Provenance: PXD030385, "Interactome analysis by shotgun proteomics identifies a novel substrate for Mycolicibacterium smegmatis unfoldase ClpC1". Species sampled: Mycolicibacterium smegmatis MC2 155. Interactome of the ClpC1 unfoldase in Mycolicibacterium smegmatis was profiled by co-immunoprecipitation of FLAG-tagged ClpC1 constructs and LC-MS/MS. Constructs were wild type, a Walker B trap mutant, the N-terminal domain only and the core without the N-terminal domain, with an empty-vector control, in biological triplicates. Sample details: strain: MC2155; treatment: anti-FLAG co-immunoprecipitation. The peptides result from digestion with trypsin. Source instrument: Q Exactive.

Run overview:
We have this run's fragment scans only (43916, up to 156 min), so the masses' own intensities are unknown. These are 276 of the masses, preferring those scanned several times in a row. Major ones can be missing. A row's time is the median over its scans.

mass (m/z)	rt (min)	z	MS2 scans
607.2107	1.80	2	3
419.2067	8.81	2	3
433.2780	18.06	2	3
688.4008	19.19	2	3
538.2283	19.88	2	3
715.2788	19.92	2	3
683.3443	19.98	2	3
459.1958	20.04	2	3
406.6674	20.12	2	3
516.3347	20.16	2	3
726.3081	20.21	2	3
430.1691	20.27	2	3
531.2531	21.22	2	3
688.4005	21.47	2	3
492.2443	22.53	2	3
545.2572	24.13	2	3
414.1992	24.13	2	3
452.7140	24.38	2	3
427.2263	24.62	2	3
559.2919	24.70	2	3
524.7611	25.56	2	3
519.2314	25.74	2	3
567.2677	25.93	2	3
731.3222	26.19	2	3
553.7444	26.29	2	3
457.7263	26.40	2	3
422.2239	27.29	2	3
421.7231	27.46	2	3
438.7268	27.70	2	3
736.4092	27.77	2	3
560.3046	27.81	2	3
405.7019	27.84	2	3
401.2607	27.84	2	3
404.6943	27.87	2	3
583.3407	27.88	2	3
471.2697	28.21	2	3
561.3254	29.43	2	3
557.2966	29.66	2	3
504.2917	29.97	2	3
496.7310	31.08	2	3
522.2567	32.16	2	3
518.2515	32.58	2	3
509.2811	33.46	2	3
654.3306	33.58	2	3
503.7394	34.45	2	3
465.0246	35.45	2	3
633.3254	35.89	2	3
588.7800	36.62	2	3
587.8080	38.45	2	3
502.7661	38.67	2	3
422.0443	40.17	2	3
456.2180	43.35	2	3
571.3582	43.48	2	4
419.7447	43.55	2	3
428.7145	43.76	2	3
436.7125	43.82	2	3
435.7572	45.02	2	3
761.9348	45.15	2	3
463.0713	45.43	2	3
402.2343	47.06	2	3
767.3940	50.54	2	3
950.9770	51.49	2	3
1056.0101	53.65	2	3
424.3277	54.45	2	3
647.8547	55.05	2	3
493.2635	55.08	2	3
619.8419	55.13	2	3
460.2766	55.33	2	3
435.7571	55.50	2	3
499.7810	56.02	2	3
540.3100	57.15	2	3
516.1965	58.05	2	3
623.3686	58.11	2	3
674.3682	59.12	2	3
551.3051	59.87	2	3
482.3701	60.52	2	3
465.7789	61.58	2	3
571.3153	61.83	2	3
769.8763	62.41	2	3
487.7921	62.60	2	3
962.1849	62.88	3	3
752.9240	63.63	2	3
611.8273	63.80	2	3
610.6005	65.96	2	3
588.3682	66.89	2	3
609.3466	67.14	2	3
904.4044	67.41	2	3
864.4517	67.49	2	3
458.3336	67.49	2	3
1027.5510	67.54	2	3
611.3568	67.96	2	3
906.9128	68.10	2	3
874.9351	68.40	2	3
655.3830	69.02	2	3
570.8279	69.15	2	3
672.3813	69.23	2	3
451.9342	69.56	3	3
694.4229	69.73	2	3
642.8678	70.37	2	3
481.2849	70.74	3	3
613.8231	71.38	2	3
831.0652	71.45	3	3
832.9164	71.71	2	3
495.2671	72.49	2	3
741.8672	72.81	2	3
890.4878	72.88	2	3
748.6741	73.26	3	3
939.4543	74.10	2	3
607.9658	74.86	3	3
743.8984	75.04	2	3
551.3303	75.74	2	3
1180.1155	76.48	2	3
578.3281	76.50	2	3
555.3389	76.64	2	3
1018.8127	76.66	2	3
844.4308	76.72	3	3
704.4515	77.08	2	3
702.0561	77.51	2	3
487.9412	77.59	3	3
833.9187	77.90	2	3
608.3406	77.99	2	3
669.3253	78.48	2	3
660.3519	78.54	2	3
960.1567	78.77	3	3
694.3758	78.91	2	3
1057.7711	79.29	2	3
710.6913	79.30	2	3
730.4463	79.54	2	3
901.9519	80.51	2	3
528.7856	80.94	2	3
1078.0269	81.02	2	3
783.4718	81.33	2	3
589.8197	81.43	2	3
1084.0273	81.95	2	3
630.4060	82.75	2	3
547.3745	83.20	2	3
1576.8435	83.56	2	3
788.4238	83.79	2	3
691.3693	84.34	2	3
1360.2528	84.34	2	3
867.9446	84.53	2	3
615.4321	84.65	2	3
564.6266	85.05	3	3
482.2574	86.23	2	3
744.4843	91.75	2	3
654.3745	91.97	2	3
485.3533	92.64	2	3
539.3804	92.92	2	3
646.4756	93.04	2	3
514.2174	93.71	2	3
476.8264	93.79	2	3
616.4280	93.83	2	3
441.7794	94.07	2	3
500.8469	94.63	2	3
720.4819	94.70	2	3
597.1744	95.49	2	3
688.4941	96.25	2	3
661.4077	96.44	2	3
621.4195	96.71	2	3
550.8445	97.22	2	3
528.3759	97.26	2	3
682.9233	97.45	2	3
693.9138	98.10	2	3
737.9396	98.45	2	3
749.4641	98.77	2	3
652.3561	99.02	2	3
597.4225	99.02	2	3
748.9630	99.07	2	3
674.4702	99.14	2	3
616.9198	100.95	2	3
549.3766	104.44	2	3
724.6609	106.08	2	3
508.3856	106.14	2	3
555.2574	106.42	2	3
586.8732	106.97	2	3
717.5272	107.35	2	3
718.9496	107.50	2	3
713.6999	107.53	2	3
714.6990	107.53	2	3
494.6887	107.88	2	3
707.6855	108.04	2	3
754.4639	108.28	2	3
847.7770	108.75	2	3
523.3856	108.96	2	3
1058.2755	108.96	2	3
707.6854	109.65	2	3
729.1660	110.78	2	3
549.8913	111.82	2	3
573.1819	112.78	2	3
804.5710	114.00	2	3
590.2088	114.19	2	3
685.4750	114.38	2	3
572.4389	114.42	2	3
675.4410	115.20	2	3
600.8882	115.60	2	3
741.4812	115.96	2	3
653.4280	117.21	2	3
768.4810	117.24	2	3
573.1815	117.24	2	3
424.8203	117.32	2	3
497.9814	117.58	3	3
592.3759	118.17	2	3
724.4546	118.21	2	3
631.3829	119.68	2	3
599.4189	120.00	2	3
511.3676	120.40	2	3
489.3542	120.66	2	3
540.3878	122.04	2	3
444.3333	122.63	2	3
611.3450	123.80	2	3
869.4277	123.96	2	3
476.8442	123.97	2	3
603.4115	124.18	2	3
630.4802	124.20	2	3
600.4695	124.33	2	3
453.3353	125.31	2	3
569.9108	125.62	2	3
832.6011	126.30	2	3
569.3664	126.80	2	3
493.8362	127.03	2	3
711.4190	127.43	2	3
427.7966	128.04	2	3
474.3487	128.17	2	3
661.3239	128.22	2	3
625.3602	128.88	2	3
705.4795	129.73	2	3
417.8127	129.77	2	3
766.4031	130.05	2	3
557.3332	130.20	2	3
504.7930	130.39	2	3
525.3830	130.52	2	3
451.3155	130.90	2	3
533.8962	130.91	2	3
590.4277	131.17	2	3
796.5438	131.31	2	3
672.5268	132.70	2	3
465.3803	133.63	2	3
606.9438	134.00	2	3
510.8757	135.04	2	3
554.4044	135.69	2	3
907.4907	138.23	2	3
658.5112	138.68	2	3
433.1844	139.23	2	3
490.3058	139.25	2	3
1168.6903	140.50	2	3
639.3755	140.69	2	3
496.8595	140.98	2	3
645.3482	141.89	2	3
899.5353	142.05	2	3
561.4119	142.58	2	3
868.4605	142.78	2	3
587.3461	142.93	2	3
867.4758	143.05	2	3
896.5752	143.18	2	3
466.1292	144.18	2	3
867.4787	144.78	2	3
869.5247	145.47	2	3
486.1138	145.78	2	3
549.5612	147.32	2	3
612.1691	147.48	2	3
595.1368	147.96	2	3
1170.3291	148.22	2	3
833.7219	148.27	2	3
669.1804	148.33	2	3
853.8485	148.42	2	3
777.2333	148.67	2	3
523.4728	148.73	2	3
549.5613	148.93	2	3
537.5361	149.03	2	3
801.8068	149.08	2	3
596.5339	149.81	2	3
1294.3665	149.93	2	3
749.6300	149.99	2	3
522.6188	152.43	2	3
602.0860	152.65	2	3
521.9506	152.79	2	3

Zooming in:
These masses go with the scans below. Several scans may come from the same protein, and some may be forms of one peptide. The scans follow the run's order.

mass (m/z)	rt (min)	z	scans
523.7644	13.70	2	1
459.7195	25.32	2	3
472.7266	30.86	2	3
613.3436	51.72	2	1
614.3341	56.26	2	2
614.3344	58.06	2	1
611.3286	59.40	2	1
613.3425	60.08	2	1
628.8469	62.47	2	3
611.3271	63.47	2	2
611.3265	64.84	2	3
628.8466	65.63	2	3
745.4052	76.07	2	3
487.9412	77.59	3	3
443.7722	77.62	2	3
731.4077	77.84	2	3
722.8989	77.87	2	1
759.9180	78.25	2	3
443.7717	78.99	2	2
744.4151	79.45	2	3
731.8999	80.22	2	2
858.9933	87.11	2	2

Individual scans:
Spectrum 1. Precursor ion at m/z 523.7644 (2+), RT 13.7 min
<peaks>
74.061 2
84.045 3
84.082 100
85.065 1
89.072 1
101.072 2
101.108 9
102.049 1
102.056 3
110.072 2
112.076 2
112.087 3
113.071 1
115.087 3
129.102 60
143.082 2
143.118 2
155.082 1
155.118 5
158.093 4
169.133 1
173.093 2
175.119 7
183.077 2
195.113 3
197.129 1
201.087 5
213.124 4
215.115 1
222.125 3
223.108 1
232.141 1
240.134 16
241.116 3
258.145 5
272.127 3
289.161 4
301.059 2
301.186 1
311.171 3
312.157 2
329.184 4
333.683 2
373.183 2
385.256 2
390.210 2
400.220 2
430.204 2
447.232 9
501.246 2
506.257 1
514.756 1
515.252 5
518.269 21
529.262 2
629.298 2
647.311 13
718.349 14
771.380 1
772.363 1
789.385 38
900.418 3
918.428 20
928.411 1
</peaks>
Peptide matches: {"KEAAEAGTGGR": 0.99}
Protein: ATP-dependent Clp protease ATP-binding subunit ClpC1 (clpC1, A0R574)
Fragment annotation:
* 74.061 = Imm-T
* 84.045 = Imm-E-H2O
* 84.082 = Imm-K-NH3
* 101.108 = a1
* 102.056 = Imm-E
* 112.087 = Imm-R-NH3
* 115.087 = int. AA-CO
* 143.082 = int. AA
* 158.093 = y1-NH3
* 173.093 = int. EA-CO
* 175.119 = y1
* 183.077 = int. EA-H2O
* 201.087 = int. EA
* 215.115 = y2-NH3
* 232.141 = y2
* 240.134 = b2-H2O
* 241.116 = b2-NH3
* 258.145 = b2
* 289.161 = y3
* 301.186 = a3
* 311.171 = b3-H2O
* 312.157 = b3-NH3
* 329.184 = b3
* 373.183 = y4-NH3
* 390.210 = y4
* 400.220 = b4
* 430.204 = y5-NH3
* 447.232 = y5
* 501.246 = y6-NH3
* 514.756 = precursor-H2O^2+
* 515.252 = precursor-NH3^2+
* 518.269 = y6
* 529.262 = b5
* 629.298 = y7-H2O
* 647.311 = y7
* 718.349 = y8
* 771.380 = y9-H2O
* 772.363 = y9-NH3
* 789.385 = y9
* 900.418 = y10-H2O
* 918.428 = y10

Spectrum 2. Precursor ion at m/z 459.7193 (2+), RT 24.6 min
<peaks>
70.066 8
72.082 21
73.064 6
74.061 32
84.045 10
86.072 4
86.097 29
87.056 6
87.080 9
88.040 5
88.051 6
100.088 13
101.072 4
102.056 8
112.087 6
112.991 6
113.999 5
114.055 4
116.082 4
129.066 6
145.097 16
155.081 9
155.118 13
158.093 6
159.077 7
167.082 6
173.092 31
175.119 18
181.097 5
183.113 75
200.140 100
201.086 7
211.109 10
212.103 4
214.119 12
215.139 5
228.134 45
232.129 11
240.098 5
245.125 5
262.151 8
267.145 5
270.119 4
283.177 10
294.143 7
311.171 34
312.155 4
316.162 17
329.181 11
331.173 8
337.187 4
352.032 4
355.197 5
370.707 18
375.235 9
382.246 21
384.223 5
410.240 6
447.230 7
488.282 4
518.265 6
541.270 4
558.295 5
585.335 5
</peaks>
Against scan 1, this peptide measures about 128.09 Da lighter. Shared peaks include scan 1's y1, y5 and y6.
Peptide matches: {"EAAEAGTGGR": 0.90}
Protein: ATP-dependent Clp protease ATP-binding subunit ClpC1 (clpC1, A0R574)
Fragment annotation:
* 74.061 = Imm-T
* 84.045 = Imm-E-H2O
* 102.056 = a1
* 112.087 = Imm-R-NH3
* 158.093 = y1-NH3
* 173.092 = a2
* 175.119 = y1
* 201.086 = b2
* 447.230 = y5
* 518.265 = y6

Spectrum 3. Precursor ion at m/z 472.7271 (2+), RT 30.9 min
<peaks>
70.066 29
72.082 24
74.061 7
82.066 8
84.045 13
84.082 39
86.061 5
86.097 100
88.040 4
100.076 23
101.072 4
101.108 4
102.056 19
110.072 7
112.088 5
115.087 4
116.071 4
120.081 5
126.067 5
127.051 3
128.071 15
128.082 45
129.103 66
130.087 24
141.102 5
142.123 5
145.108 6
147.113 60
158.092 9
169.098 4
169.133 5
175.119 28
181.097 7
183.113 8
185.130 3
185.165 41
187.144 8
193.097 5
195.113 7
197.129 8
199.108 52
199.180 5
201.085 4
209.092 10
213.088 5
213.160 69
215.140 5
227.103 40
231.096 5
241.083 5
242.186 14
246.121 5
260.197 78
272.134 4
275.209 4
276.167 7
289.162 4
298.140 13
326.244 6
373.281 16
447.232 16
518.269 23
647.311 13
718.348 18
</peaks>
Compared with scan 2, this peptide measures about 26.02 Da heavier. Recurring here: that scan's y1, y5 and y6. Shifted by that mass: scan 2's b2 to 227.103.
Peptide matches: {"(+26.02)-EAAEAGTGGR": 0.85, "something else": 0.15}
Protein: ATP-dependent Clp protease ATP-binding subunit ClpC1 (clpC1, A0R574)
Fragment annotation:
* 74.061 = Imm-T
* 84.045 = Imm-E-H2O
* 102.056 = Imm-E
* 112.088 = Imm-R-NH3
* 128.071 = a1
* 158.092 = y1-NH3
* 175.119 = y1
* 199.108 = a2
* 209.092 = b2-H2O
* 227.103 = b2
* 272.134 = y3-NH3
* 289.162 = y3
* 298.140 = b3
* 447.232 = y5
* 518.269 = y6
* 647.311 = y7
* 718.348 = y8

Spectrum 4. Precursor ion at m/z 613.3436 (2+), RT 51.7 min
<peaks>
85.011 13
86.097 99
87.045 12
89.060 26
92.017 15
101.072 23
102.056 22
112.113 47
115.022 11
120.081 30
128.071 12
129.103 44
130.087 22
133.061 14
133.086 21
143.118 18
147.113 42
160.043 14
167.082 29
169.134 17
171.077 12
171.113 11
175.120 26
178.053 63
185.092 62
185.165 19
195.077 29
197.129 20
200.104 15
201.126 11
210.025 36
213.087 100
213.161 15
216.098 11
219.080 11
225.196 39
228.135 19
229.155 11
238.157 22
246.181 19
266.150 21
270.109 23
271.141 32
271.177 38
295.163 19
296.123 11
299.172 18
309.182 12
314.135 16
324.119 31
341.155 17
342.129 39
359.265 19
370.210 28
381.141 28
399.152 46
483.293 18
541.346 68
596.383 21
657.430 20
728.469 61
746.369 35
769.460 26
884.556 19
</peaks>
Peptide matches: {"(+26.02)-EGEGVAAQVLVK": 0.85, "something else": 0.15}
Protein: ATP-dependent Clp protease ATP-binding subunit ClpC1 (clpC1, A0R574)
Fragment annotation:
* 86.097 = Imm-L/I
* 101.072 = Imm-Q
* 102.056 = Imm-E
* 128.071 = a1
* 129.103 = y1-H2O
* 130.087 = y1-NH3
* 147.113 = y1
* 185.092 = a2
* 195.077 = b2-H2O
* 213.087 = b2
* 228.135 = int. GVA
* 229.155 = y2-NH3
* 246.181 = y2
* 271.141 = int. AAQ
* 299.172 = int. AQV
* 314.135 = a3
* 324.119 = b3-H2O
* 342.129 = b3
* 359.265 = y3
* 370.210 = int. VAAQ
* 381.141 = b4-H2O
* 399.152 = b4
* 657.430 = y6
* 728.469 = y7
* 884.556 = y9

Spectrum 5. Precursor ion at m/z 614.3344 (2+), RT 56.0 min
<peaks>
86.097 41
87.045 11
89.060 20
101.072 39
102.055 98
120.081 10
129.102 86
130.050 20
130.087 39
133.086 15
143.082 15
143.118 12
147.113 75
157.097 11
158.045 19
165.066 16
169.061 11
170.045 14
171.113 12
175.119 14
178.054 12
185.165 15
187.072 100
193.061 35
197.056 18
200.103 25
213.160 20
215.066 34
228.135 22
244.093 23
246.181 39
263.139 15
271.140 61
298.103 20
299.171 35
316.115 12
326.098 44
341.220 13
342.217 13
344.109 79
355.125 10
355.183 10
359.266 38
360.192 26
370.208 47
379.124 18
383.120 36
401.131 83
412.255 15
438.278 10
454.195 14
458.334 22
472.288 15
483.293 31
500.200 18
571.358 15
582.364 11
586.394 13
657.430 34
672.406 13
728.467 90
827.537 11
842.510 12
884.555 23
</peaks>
Relative to scan 4, the neutral mass is about 1.98 Da heavier. Shared peaks include scan 4's y1, y2, y3, y6, y7 and y9. Shifted by that mass: that scan's b2 to 215.066, b3 to 344.109, b4 to 401.131.
Peptide matches: {"(+27.99)-EGEGVAAQVLVK": 0.90}
Protein: ATP-dependent Clp protease ATP-binding subunit ClpC1 (clpC1, A0R574)
Fragment annotation:
* 86.097 = Imm-L/I
* 101.072 = Imm-Q
* 102.055 = Imm-E
* 129.102 = y1-H2O
* 130.050 = a1
* 130.087 = y1-NH3
* 143.082 = int. AA
* 143.118 = int. VA-CO
* 147.113 = y1
* 157.097 = int. GV
* 158.045 = b1
* 171.113 = int. VA
* 185.165 = int. VL-CO
* 187.072 = a2
* 197.056 = b2-H2O
* 200.103 = int. AQ
* 213.160 = int. VL
* 215.066 = b2
* 228.135 = int. QV
* 244.093 = int. GEG
* 246.181 = y2
* 271.140 = int. AAQ
* 299.171 = int. AQV
* 316.115 = a3
* 326.098 = b3-H2O
* 341.220 = int. QVL
* 344.109 = b3
* 359.266 = y3
* 370.208 = int. VAAQ
* 383.120 = b4-H2O
* 401.131 = b4
* 412.255 = int. AQVL
* 458.334 = y4
* 500.200 = b5
* 586.394 = y5
* 657.430 = y6
* 728.467 = y7
* 827.537 = y8
* 884.555 = y9

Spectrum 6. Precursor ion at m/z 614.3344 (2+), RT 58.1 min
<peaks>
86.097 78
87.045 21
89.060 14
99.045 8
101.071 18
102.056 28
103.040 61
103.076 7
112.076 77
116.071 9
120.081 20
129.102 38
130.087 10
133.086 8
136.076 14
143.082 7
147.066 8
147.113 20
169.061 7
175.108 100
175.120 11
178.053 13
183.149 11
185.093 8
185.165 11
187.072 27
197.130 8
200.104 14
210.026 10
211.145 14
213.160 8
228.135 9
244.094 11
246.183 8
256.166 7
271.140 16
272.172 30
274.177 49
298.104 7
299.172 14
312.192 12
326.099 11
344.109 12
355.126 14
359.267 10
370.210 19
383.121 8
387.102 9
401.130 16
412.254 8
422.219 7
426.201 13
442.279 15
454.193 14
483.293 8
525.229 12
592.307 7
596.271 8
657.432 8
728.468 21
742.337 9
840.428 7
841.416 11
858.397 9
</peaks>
Peptide matches: no peptide assigned

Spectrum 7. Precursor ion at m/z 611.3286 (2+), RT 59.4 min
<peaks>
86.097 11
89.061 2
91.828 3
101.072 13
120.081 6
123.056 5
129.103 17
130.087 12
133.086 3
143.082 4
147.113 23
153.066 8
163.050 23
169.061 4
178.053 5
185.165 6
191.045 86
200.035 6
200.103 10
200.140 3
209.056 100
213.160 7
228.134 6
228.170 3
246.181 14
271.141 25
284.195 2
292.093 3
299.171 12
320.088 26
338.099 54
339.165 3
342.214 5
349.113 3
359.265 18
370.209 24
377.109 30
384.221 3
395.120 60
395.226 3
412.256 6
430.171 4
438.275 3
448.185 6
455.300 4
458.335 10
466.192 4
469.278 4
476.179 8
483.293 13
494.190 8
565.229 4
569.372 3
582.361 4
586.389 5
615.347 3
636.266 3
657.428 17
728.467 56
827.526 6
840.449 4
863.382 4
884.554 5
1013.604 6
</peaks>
Compared with scan 4, this peptide measures about 4.03 Da lighter. Recurring here: that scan's y1, y2, y3, y6, y7 and y9. Moved by the same mass: that scan's b2 to 209.056, b3 to 338.099, b4 to 395.120.
Peptide matches: {"EGEGVAAQVLVK plus a sodium ion in place of a proton (+21.982 Da), site not determined": 0.90}
Protein: ATP-dependent Clp protease ATP-binding subunit ClpC1 (clpC1, A0R574)
Fragment annotation:
* 86.097 = Imm-L/I
* 101.072 = Imm-Q
* 129.103 = y1-H2O
* 130.087 = y1-NH3
* 143.082 = int. AA
* 147.113 = y1
* 185.165 = int. VL-CO
* 191.045 = b2-H2O
* 200.103 = int. AQ
* 200.140 = int. QV-CO
* 209.056 = b2
* 213.160 = int. VL
* 228.134 = int. QV
* 228.170 = y2-H2O
* 246.181 = y2
* 271.141 = int. AAQ
* 299.171 = int. AQV
* 320.088 = b3-H2O
* 338.099 = b3
* 359.265 = y3
* 370.209 = int. VAAQ
* 377.109 = b4-H2O
* 395.120 = b4
* 412.256 = int. AQVL
* 458.335 = y4
* 466.192 = a5
* 476.179 = b5-H2O
* 494.190 = b5
* 565.229 = b6
* 569.372 = y5-NH3
* 586.389 = y5
* 636.266 = b7
* 657.428 = y6
* 728.467 = y7
* 827.526 = y8
* 863.382 = b9
* 884.554 = y9
* 1013.604 = y10

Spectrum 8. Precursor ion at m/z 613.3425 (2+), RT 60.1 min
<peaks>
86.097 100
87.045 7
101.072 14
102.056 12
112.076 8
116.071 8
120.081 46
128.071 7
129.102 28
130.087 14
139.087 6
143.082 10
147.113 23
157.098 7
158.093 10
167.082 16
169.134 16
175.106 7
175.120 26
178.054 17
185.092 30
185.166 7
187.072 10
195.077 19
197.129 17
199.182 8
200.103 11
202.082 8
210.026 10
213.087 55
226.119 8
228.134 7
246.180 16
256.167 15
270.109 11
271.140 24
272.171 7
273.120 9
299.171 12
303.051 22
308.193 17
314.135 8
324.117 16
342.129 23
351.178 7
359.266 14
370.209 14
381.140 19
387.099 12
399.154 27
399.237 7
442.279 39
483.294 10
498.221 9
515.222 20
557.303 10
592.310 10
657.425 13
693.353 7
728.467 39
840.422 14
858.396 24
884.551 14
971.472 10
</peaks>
Same precursor as scan 4, but 8 min later. Shared peaks include that scan's b3, b4, y1, y2, y3, y6, y7 and y9.
Peptide matches: {"(+26.02)-EGEGVAAQVLVK": 0.80, "something else": 0.20}
Protein: ATP-dependent Clp protease ATP-binding subunit ClpC1 (clpC1, A0R574), if the peptide is right
Fragment annotation:
* 86.097 = Imm-L/I
* 101.072 = Imm-Q
* 102.056 = Imm-E
* 128.071 = a1
* 129.102 = y1-H2O
* 130.087 = y1-NH3
* 143.082 = int. AA
* 147.113 = y1
* 157.098 = int. GV
* 185.092 = a2
* 187.072 = int. GE
* 195.077 = b2-H2O
* 200.103 = int. AQ
* 213.087 = b2
* 228.134 = int. QV
* 246.180 = y2
* 271.140 = int. AAQ
* 299.171 = int. AQV
* 314.135 = a3
* 324.117 = b3-H2O
* 342.129 = b3
* 359.266 = y3
* 370.209 = int. VAAQ
* 381.140 = b4-H2O
* 399.154 = b4
* 498.221 = b5
* 657.425 = y6
* 728.467 = y7
* 884.551 = y9

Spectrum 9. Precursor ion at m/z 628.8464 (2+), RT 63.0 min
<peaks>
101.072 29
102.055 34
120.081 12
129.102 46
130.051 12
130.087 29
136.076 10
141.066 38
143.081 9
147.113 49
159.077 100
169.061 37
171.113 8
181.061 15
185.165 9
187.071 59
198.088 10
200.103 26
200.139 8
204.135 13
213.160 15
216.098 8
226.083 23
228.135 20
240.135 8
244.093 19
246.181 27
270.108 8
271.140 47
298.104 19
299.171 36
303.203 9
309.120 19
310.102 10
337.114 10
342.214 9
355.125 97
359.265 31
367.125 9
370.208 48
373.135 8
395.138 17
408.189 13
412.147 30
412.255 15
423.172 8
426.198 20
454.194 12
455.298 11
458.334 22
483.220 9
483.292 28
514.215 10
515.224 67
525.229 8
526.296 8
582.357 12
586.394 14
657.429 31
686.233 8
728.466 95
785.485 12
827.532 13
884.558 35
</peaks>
Against scan 5, this peptide measures about 29.02 Da heavier. The peaks in common include scan 5's y2, y3, y4, y5, y6, y7, y8 and y9. Moved by the same mass: scan 5's b1 to 187.071, b2 to 244.093, b3 to 373.135.
Peptide matches: {"(+57.02)-EGEGVAAQVLVK": 0.75, "E(+57.02)GEGVAAQVLVK": 0.05, "something else": 0.20}
Protein: ATP-dependent Clp protease ATP-binding subunit ClpC1 (clpC1, A0R574), if the peptide is right
Fragment annotation, taking the likeliest candidate:
* 101.072 = Imm-Q
* 102.055 = Imm-E
* 129.102 = y1-H2O
* 130.087 = y1-NH3
* 143.081 = int. AA
* 147.113 = y1
* 159.077 = a1
* 171.113 = int. VA
* 185.165 = int. VL-CO
* 187.071 = b1
* 200.103 = int. AQ
* 200.139 = int. QV-CO
* 213.160 = int. VL
* 216.098 = a2
* 226.083 = b2-H2O
* 228.135 = int. QV
* 244.093 = b2
* 246.181 = y2
* 271.140 = int. AAQ
* 299.171 = int. AQV
* 355.125 = b3-H2O
* 359.265 = y3
* 370.208 = int. VAAQ
* 373.135 = b3
* 412.147 = b4-H2O
* 412.255 = int. AQVL
* 458.334 = y4
* 586.394 = y5
* 657.429 = y6
* 728.466 = y7
* 827.532 = y8
* 884.558 = y9

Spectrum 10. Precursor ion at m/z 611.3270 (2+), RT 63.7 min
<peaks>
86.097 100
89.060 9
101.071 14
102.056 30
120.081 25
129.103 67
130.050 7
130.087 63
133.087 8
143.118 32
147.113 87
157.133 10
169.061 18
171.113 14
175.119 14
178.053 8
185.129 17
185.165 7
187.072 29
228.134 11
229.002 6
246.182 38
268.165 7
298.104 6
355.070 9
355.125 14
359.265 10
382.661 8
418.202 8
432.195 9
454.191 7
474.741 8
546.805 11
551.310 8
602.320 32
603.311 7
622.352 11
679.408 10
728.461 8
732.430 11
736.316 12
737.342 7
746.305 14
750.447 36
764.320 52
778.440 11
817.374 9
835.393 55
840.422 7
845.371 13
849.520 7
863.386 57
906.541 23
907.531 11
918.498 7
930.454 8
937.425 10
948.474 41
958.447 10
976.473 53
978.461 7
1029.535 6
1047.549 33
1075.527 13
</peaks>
Peptide matches: no reliable match

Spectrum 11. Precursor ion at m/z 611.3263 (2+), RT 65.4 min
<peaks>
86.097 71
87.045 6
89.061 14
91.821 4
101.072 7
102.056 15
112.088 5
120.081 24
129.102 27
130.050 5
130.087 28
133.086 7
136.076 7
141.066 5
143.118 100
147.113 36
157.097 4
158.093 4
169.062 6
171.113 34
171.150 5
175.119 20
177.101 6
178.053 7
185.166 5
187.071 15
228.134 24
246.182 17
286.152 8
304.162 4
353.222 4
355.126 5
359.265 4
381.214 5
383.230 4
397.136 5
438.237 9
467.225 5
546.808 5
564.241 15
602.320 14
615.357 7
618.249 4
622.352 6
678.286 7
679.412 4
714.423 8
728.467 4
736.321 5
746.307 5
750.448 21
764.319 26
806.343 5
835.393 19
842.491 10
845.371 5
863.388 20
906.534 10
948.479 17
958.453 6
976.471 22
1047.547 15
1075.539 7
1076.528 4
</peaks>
Peptide matches: none found

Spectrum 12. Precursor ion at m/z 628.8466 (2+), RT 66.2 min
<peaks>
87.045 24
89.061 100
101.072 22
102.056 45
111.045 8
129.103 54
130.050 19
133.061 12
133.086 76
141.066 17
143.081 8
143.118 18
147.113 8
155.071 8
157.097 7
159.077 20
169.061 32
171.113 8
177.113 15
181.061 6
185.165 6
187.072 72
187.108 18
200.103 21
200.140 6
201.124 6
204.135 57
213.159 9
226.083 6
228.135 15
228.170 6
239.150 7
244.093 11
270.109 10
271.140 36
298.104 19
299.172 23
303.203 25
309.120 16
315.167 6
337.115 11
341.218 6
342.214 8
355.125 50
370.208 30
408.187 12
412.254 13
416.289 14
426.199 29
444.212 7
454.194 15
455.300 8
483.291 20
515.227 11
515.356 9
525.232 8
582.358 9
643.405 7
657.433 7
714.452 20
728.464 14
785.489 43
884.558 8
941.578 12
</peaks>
Peptide matches: no confident match

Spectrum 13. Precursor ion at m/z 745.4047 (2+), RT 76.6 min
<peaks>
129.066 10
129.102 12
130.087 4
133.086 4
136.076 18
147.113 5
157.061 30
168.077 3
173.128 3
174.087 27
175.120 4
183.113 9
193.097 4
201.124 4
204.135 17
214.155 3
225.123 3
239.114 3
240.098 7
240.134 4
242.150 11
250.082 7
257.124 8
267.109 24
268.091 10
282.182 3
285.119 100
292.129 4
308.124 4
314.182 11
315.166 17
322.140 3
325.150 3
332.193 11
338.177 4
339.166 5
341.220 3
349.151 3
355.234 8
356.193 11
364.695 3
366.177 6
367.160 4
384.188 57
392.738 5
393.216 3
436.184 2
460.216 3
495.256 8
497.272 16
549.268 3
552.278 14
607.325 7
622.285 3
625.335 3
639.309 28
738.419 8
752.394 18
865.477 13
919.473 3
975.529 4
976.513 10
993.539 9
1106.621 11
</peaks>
Peptide matches: {"(+27.99)-QQVIQLLSGYQGK": 0.90}
Protein: ATP-dependent Clp protease ATP-binding subunit ClpC1 (clpC1, A0R574)
Fragment annotation:
* 129.066 = a1
* 129.102 = y1-H2O
* 130.087 = y1-NH3
* 136.076 = Imm-Y
* 147.113 = y1
* 157.061 = b1
* 173.128 = int. LS-CO
* 183.113 = int. LS-H2O
* 201.124 = int. LS
* 204.135 = y2
* 214.155 = int. IQ-CO
* 242.150 = int. IQ
* 257.124 = a2
* 267.109 = b2-H2O
* 268.091 = b2-NH3
* 285.119 = b2
* 292.129 = int. YQ
* 308.124 = int. SGY
* 314.182 = y3-H2O
* 315.166 = y3-NH3
* 332.193 = y3
* 341.220 = int. QVI
* 349.151 = int. GYQ
* 355.234 = int. IQL
* 356.193 = a3
* 366.177 = b3-H2O
* 367.160 = b3-NH3
* 384.188 = b3
* 436.184 = int. SGYQ
* 495.256 = y4
* 497.272 = b4
* 552.278 = y5
* 607.325 = b5-H2O
* 622.285 = y6-NH3
* 625.335 = b5
* 639.309 = y6
* 738.419 = b6
* 752.394 = y7
* 865.477 = y8
* 975.529 = y9-H2O
* 976.513 = y9-NH3
* 993.539 = y9
* 1106.621 = y10

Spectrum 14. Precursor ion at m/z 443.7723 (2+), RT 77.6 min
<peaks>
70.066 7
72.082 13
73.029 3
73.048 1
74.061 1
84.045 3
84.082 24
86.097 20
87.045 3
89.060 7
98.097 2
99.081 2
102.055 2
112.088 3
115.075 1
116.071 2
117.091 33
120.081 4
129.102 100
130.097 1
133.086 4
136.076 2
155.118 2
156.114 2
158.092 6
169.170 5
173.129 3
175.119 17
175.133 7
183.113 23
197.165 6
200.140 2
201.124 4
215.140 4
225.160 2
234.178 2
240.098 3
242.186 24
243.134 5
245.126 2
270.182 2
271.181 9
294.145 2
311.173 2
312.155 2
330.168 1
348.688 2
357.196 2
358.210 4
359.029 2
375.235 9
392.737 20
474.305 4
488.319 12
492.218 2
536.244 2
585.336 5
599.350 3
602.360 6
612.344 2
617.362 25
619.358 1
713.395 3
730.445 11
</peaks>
Peptide matches: {"(+57.02)-VLELSLR": 0.90}
Protein: ATP-dependent Clp protease ATP-binding subunit ClpC1 (clpC1, A0R574)
Fragment annotation:
* 72.082 = Imm-V
* 84.045 = Imm-E-H2O
* 86.097 = Imm-L/I
* 102.055 = Imm-E
* 112.088 = Imm-R-NH3
* 129.102 = a1
* 158.092 = y1-NH3
* 173.129 = int. LS-CO
* 175.119 = y1
* 183.113 = int. LS-H2O
* 201.124 = int. LS
* 215.140 = int. LE-CO
* 242.186 = a2
* 243.134 = int. LE
* 270.182 = b2
* 312.155 = int. ELS-H2O
* 330.168 = int. ELS
* 358.210 = y3-NH3
* 375.235 = y3
* 488.319 = y4
* 617.362 = y5
* 730.445 = y6

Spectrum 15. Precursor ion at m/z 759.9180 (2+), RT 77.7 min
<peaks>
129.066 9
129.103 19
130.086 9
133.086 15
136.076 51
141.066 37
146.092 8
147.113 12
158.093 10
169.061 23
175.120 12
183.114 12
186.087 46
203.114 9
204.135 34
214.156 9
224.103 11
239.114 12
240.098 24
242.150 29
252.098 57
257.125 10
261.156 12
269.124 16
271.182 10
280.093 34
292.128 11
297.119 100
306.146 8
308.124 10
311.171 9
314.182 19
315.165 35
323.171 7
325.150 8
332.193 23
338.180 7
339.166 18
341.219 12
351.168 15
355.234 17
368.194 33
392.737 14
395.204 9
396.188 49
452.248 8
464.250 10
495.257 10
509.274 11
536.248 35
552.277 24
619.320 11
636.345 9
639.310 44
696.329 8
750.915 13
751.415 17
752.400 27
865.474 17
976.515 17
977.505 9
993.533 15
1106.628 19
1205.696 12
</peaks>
Peptide matches: {"(+57.02)-QQVIQLLSGYQGK": 0.45, "something else": 0.55}
Protein: ATP-dependent Clp protease ATP-binding subunit ClpC1 (clpC1, A0R574), if the peptide is right
Fragment annotation:
* 129.103 = y1-H2O
* 130.086 = y1-NH3
* 136.076 = Imm-Y
* 147.113 = y1
* 158.093 = a1
* 186.087 = b1
* 204.135 = y2
* 214.156 = int. IQ-CO
* 242.150 = int. IQ
* 292.128 = int. YQ
* 297.119 = b2-NH3
* 308.124 = int. SGY
* 314.182 = y3-H2O
* 315.165 = y3-NH3
* 332.193 = y3
* 341.219 = int. QVI
* 355.234 = int. IQL
* 395.204 = b3-H2O
* 396.188 = b3-NH3
* 495.257 = y4
* 509.274 = b4-NH3
* 552.277 = y5
* 636.345 = b5-H2O
* 639.310 = y6
* 750.915 = precursor-H2O^2+
* 751.415 = precursor-H2O^2+ M+1
* 752.400 = y7
* 865.474 = y8
* 976.515 = y9-NH3
* 993.533 = y9
* 1106.628 = y10
* 1205.696 = y11

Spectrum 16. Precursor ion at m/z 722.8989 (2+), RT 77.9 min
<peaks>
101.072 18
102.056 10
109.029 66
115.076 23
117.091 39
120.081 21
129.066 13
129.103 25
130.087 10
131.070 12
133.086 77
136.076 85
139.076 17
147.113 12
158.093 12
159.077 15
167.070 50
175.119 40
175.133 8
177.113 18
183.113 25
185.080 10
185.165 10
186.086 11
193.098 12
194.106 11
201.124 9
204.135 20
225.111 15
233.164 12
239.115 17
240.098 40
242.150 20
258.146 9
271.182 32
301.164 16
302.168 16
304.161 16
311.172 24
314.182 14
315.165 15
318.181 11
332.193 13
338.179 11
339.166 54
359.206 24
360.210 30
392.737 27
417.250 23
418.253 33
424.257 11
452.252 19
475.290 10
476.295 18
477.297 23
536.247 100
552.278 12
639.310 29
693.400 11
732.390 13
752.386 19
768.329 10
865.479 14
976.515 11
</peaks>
Relative to scan 13, this peptide measures about 45.01 Da lighter. Shared peaks include that scan's y1, y2, y3, y5, y6 and y8. Shifted by that mass: that scan's b3 to 339.166, b4 to 452.252, b6 to 693.400.
Peptide matches: {"(-17.03)-QQVIQLLSGYQGK": 0.90}
Protein: ATP-dependent Clp protease ATP-binding subunit ClpC1 (clpC1, A0R574)
Fragment annotation:
* 101.072 = Imm-Q
* 129.103 = y1-H2O
* 130.087 = y1-NH3
* 136.076 = Imm-Y
* 147.113 = y1
* 204.135 = y2
* 240.098 = b2
* 258.146 = int. LSG
* 311.172 = a3
* 314.182 = y3-H2O
* 315.165 = y3-NH3
* 332.193 = y3
* 339.166 = b3
* 424.257 = a4
* 452.252 = b4
* 552.278 = y5
* 639.310 = y6
* 693.400 = b6
* 865.479 = y8
* 976.515 = y9-NH3

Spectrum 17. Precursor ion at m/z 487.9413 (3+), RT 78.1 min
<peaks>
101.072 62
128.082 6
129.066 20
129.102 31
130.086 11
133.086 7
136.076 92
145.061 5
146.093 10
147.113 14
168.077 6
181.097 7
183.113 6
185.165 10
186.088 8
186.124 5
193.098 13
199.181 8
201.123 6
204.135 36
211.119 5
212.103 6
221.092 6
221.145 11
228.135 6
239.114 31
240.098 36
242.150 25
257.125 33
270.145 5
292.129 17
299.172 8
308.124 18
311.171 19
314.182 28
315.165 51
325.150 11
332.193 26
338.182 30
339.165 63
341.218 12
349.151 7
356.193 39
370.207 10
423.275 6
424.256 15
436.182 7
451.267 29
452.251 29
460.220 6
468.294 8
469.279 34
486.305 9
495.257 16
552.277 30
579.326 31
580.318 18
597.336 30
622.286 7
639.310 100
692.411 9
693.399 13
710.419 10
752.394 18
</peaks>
Against scan 16, this peptide measures about 17.02 Da heavier. The peaks in common include scan 16's y1, y2, y3, y5 and y6. Shifted by that mass: that scan's b2 to 257.125, b3 to 356.193, b4 to 469.279, b6 to 710.419.
Peptide matches: {"QQVIQLLSGYQGK": 0.99}
Protein: ATP-dependent Clp protease ATP-binding subunit ClpC1 (clpC1, A0R574)
Fragment annotation:
* 101.072 = a1
* 129.102 = y1-H2O
* 130.086 = y1-NH3
* 136.076 = Imm-Y
* 145.061 = int. SG
* 147.113 = y1
* 183.113 = int. LS-H2O
* 186.088 = int. QG
* 186.124 = y2-H2O
* 193.098 = int. GY-CO
* 201.123 = int. LS
* 204.135 = y2
* 221.092 = int. GY
* 228.135 = int. QV
* 239.114 = b2-H2O
* 240.098 = b2-NH3
* 242.150 = int. IQ
* 257.125 = b2
* 292.129 = int. YQ
* 308.124 = int. SGY
* 314.182 = y3-H2O
* 315.165 = y3-NH3
* 332.193 = y3
* 338.182 = b3-H2O
* 339.165 = b3-NH3
* 341.218 = int. QVI
* 349.151 = int. GYQ
* 356.193 = b3
* 436.182 = int. SGYQ
* 451.267 = b4-H2O
* 452.251 = b4-NH3
* 469.279 = b4
* 495.257 = y4
* 552.277 = y5
* 579.326 = b5-H2O
* 597.336 = b5
* 622.286 = y6-NH3
* 639.310 = y6
* 692.411 = b6-H2O
* 693.399 = b6-NH3
* 710.419 = b6
* 752.394 = y7

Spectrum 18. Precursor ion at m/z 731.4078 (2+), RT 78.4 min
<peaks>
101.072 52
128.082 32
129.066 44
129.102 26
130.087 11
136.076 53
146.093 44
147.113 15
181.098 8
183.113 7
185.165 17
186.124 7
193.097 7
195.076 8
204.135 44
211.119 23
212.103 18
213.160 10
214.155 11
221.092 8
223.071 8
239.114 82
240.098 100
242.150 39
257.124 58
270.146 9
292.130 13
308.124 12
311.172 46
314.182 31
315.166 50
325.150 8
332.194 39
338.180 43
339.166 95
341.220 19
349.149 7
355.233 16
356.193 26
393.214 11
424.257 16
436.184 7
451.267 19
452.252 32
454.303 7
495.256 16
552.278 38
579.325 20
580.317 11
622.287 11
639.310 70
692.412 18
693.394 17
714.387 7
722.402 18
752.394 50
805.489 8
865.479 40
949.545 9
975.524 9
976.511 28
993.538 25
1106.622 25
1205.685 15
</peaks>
Same neutral mass as scan 17, at another charge and at about the same time. Shared peaks include that scan's b3, y1, y2, y3, y4, y5, y6 and y7.
Peptide matches: {"QQVIQLLSGYQGK": 0.99}
Protein: ATP-dependent Clp protease ATP-binding subunit ClpC1 (clpC1, A0R574)
Fragment annotation:
* 101.072 = a1
* 129.102 = y1-H2O
* 130.087 = y1-NH3
* 136.076 = Imm-Y
* 147.113 = y1
* 185.165 = int. VI-CO
* 186.124 = y2-H2O
* 193.097 = int. GY-CO
* 204.135 = y2
* 213.160 = int. VI
* 214.155 = int. IQ-CO
* 221.092 = int. GY
* 239.114 = b2-H2O
* 240.098 = b2-NH3
* 242.150 = int. IQ
* 257.124 = b2
* 292.130 = int. YQ
* 308.124 = int. SGY
* 314.182 = y3-H2O
* 315.166 = y3-NH3
* 332.194 = y3
* 338.180 = b3-H2O
* 339.166 = b3-NH3
* 341.220 = int. QVI
* 349.149 = int. GYQ
* 355.233 = int. IQL
* 356.193 = b3
* 436.184 = int. SGYQ
* 451.267 = b4-H2O
* 452.252 = b4-NH3
* 454.303 = int. VIQL
* 495.256 = y4
* 552.278 = y5
* 579.325 = b5-H2O
* 622.287 = y6-NH3
* 639.310 = y6
* 692.412 = b6-H2O
* 693.394 = b6-NH3
* 722.402 = precursor-H2O^2+
* 752.394 = y7
* 805.489 = b7-H2O
* 865.479 = y8
* 949.545 = b9-H2O
* 975.524 = y9-H2O
* 976.511 = y9-NH3
* 993.538 = y9
* 1106.622 = y10
* 1205.685 = y11

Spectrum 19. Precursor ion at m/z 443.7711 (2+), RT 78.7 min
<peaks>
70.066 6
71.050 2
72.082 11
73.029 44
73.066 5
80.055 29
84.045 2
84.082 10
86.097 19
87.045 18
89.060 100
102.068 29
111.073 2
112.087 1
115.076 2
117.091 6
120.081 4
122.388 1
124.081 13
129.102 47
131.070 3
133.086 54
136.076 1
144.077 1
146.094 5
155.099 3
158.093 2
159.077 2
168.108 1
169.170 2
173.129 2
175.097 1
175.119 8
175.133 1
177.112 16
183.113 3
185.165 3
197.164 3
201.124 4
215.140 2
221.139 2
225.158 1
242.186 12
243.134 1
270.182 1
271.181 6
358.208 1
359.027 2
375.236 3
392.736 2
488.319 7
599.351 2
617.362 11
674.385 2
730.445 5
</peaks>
The same precursor as scan 14. Shared peaks include scan 14's b2, y1, y3, y4, y5 and y6.
Peptide matches: {"(+57.02)-VLELSLR": 0.75, "something else": 0.25}
Protein: ATP-dependent Clp protease ATP-binding subunit ClpC1 (clpC1, A0R574), if the peptide is right
Fragment annotation:
* 72.082 = Imm-V
* 84.045 = Imm-E-H2O
* 86.097 = Imm-L/I
* 112.087 = Imm-R-NH3
* 129.102 = a1
* 158.093 = y1-NH3
* 175.119 = y1
* 242.186 = a2
* 270.182 = b2
* 358.208 = y3-NH3
* 375.236 = y3
* 488.319 = y4
* 617.362 = y5
* 730.445 = y6

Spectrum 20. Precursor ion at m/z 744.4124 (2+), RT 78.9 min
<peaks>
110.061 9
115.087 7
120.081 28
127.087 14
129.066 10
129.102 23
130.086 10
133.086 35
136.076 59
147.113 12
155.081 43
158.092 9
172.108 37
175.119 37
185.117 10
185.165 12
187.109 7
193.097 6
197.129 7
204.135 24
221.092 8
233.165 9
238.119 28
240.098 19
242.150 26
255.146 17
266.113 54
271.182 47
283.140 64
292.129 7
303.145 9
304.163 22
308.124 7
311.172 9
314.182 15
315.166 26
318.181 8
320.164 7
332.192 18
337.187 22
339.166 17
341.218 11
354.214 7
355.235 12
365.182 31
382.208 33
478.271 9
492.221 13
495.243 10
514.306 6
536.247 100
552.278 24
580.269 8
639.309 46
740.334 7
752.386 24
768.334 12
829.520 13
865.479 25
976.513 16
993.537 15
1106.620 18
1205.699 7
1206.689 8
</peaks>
Relative to scan 17, this peptide measures about 26.01 Da heavier. Recurring here: that scan's y1, y2, y3, y5 and y6. Shifted by that mass: that scan's b2 to 283.140, b3 to 382.208.
Peptide matches: {"(+26.02)-QQVIQLLSGYQGK": 0.90}
Protein: ATP-dependent Clp protease ATP-binding subunit ClpC1 (clpC1, A0R574)
Fragment annotation:
* 127.087 = a1
* 129.102 = y1-H2O
* 130.086 = y1-NH3
* 136.076 = Imm-Y
* 147.113 = y1
* 155.081 = b1
* 187.109 = y2-NH3
* 193.097 = int. GY-CO
* 204.135 = y2
* 221.092 = int. GY
* 242.150 = int. IQ
* 255.146 = a2
* 266.113 = b2-NH3
* 283.140 = b2
* 292.129 = int. YQ
* 308.124 = int. SGY
* 314.182 = y3-H2O
* 315.166 = y3-NH3
* 332.192 = y3
* 341.218 = int. QVI
* 354.214 = a3
* 355.235 = int. IQL
* 365.182 = b3-NH3
* 382.208 = b3
* 478.271 = b4-NH3
* 552.278 = y5
* 639.309 = y6
* 865.479 = y8
* 976.513 = y9-NH3
* 993.537 = y9
* 1106.620 = y10
* 1205.699 = y11

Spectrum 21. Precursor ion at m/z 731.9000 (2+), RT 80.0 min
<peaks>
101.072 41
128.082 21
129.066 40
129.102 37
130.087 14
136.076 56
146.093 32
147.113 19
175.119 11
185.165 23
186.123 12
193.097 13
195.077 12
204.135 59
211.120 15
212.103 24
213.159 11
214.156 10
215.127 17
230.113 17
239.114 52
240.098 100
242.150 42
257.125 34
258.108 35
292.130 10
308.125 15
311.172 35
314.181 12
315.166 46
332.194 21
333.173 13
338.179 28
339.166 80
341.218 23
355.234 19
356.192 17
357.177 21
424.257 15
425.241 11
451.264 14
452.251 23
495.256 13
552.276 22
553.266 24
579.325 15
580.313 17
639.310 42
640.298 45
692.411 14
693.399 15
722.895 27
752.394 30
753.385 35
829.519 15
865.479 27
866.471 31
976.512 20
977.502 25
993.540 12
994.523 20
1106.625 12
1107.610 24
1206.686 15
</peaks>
Peptide matches: none found

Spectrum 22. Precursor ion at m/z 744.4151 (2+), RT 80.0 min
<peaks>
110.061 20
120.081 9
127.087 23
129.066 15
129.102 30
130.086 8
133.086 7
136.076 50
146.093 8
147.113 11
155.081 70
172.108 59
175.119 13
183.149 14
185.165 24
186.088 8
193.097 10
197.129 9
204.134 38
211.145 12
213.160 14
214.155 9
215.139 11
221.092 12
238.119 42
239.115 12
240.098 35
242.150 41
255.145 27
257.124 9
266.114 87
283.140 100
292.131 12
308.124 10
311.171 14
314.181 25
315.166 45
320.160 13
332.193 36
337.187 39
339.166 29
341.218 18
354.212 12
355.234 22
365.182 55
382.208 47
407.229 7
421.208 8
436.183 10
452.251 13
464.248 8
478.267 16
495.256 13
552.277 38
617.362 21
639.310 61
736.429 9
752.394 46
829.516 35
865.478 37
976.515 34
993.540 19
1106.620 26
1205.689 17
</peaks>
Same precursor as scan 20. The peaks in common include that scan's y2, y3, y5, y6, y8, y9, y10 and y11.
Peptide matches: {"(+26.02)-QQVIQLLSGYQGK": 0.90}
Protein: ATP-dependent Clp protease ATP-binding subunit ClpC1 (clpC1, A0R574)
Fragment annotation:
* 127.087 = a1
* 129.102 = y1-H2O
* 130.086 = y1-NH3
* 136.076 = Imm-Y
* 147.113 = y1
* 155.081 = b1
* 185.165 = int. VI-CO
* 186.088 = int. QG
* 193.097 = int. GY-CO
* 204.134 = y2
* 213.160 = int. VI
* 214.155 = int. IQ-CO
* 221.092 = int. GY
* 242.150 = int. IQ
* 255.145 = a2
* 266.114 = b2-NH3
* 283.140 = b2
* 292.131 = int. YQ
* 308.124 = int. SGY
* 314.181 = y3-H2O
* 315.166 = y3-NH3
* 320.160 = y6^2+
* 332.193 = y3
* 341.218 = int. QVI
* 354.212 = a3
* 355.234 = int. IQL
* 365.182 = b3-NH3
* 382.208 = b3
* 421.208 = int. LSGY
* 436.183 = int. SGYQ
* 478.267 = b4-NH3
* 495.256 = y4
* 552.277 = y5
* 639.310 = y6
* 736.429 = b6
* 752.394 = y7
* 865.478 = y8
* 976.515 = y9-NH3
* 993.540 = y9
* 1106.620 = y10
* 1205.689 = y11

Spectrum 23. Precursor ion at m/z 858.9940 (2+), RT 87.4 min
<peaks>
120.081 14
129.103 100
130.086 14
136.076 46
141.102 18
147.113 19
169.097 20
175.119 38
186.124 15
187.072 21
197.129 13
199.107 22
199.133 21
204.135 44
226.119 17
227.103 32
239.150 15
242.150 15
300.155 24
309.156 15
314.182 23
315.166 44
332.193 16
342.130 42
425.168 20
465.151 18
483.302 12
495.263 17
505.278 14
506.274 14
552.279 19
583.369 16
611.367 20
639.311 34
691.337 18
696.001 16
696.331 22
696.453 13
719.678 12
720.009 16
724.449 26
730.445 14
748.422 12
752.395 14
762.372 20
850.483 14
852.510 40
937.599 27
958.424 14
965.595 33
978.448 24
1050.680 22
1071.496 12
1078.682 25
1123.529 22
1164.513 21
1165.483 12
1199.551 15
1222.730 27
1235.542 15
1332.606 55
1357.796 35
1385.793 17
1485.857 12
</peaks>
Compared with scan 17, the neutral mass is about 255.17 Da heavier. Recurring here: scan 17's y1, y2, y3, y4, y5, y6 and y7. Shifted by that mass: scan 17's b3 to 611.367 (b5 here), b4 to 724.449 (b6 here), b5 to 852.510 (b7 here), b6 to 965.595 (b8 here).
Peptide matches: {"VRQQVIQLLSGYQGK": 0.99}
Protein: ATP-dependent Clp protease ATP-binding subunit ClpC1 (clpC1, A0R574)
Fragment annotation:
* 129.103 = y1-H2O
* 130.086 = y1-NH3
* 136.076 = Imm-Y
* 147.113 = y1
* 186.124 = y2-H2O
* 204.135 = y2
* 239.150 = b2-NH3
* 314.182 = y3-H2O
* 315.166 = y3-NH3
* 332.193 = y3
* 483.302 = b8^2+
* 495.263 = y4
* 552.279 = y5
* 583.369 = a5
* 611.367 = b5
* 639.311 = y6
* 696.453 = a6
* 724.449 = b6
* 748.422 = b13-H2O^2+
* 752.395 = y7
* 850.483 = precursor-NH3^2+
* 852.510 = b7
* 937.599 = a8
* 965.595 = b8
* 1050.680 = a9
* 1078.682 = b9
* 1222.730 = b11
* 1357.796 = a12
* 1385.793 = b12

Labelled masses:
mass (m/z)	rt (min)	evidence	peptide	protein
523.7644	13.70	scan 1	KEAAEAGTGGR	clpC1
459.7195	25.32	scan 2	EAAEAGTGGR	clpC1
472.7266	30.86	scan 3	(+26.02)-EAAEAGTGGR	clpC1
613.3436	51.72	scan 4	(+26.02)-EGEGVAAQVLVK	clpC1
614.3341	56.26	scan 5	(+27.99)-EGEGVAAQVLVK	clpC1
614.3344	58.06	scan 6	unknown	-
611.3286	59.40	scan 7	EGEGVAAQVLVK with a sodium ion in place of a proton (+21.982 Da) (unlocalised)	clpC1
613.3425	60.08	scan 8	(+26.02)-EGEGVAAQVLVK (uncertain)	clpC1, if the peptide is right
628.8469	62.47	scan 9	(+57.02)-EGEGVAAQVLVK (uncertain)	clpC1, if the peptide is right
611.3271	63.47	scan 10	unknown	-
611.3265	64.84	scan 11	unknown	-
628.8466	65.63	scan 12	unknown	-
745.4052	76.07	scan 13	(+27.99)-QQVIQLLSGYQGK	clpC1
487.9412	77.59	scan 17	QQVIQLLSGYQGK	clpC1
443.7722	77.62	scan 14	(+57.02)-VLELSLR	clpC1
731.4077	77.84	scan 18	QQVIQLLSGYQGK	clpC1
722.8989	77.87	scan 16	(-17.03)-QQVIQLLSGYQGK	clpC1
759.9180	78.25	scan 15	(+57.02)-QQVIQLLSGYQGK (only a guess)	clpC1, if the peptide is right
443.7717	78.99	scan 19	(+57.02)-VLELSLR (uncertain)	clpC1, if the peptide is right
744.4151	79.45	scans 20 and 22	(+26.02)-QQVIQLLSGYQGK	clpC1
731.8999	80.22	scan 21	unknown	-
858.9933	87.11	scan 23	VRQQVIQLLSGYQGK	clpC1

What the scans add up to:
- Scans 1, 2, 3, 4, 5, 7, 13, 14, 16, 17, 18, 20, 22 and 23: 6 peptides of ATP-dependent Clp protease ATP-binding subunit ClpC1 (clpC1, A0R574). These scans cover residues 87-93, 115-126 and 134-158 of its 848 residues. Scans 8, 9, 15 and 19 may belong here too.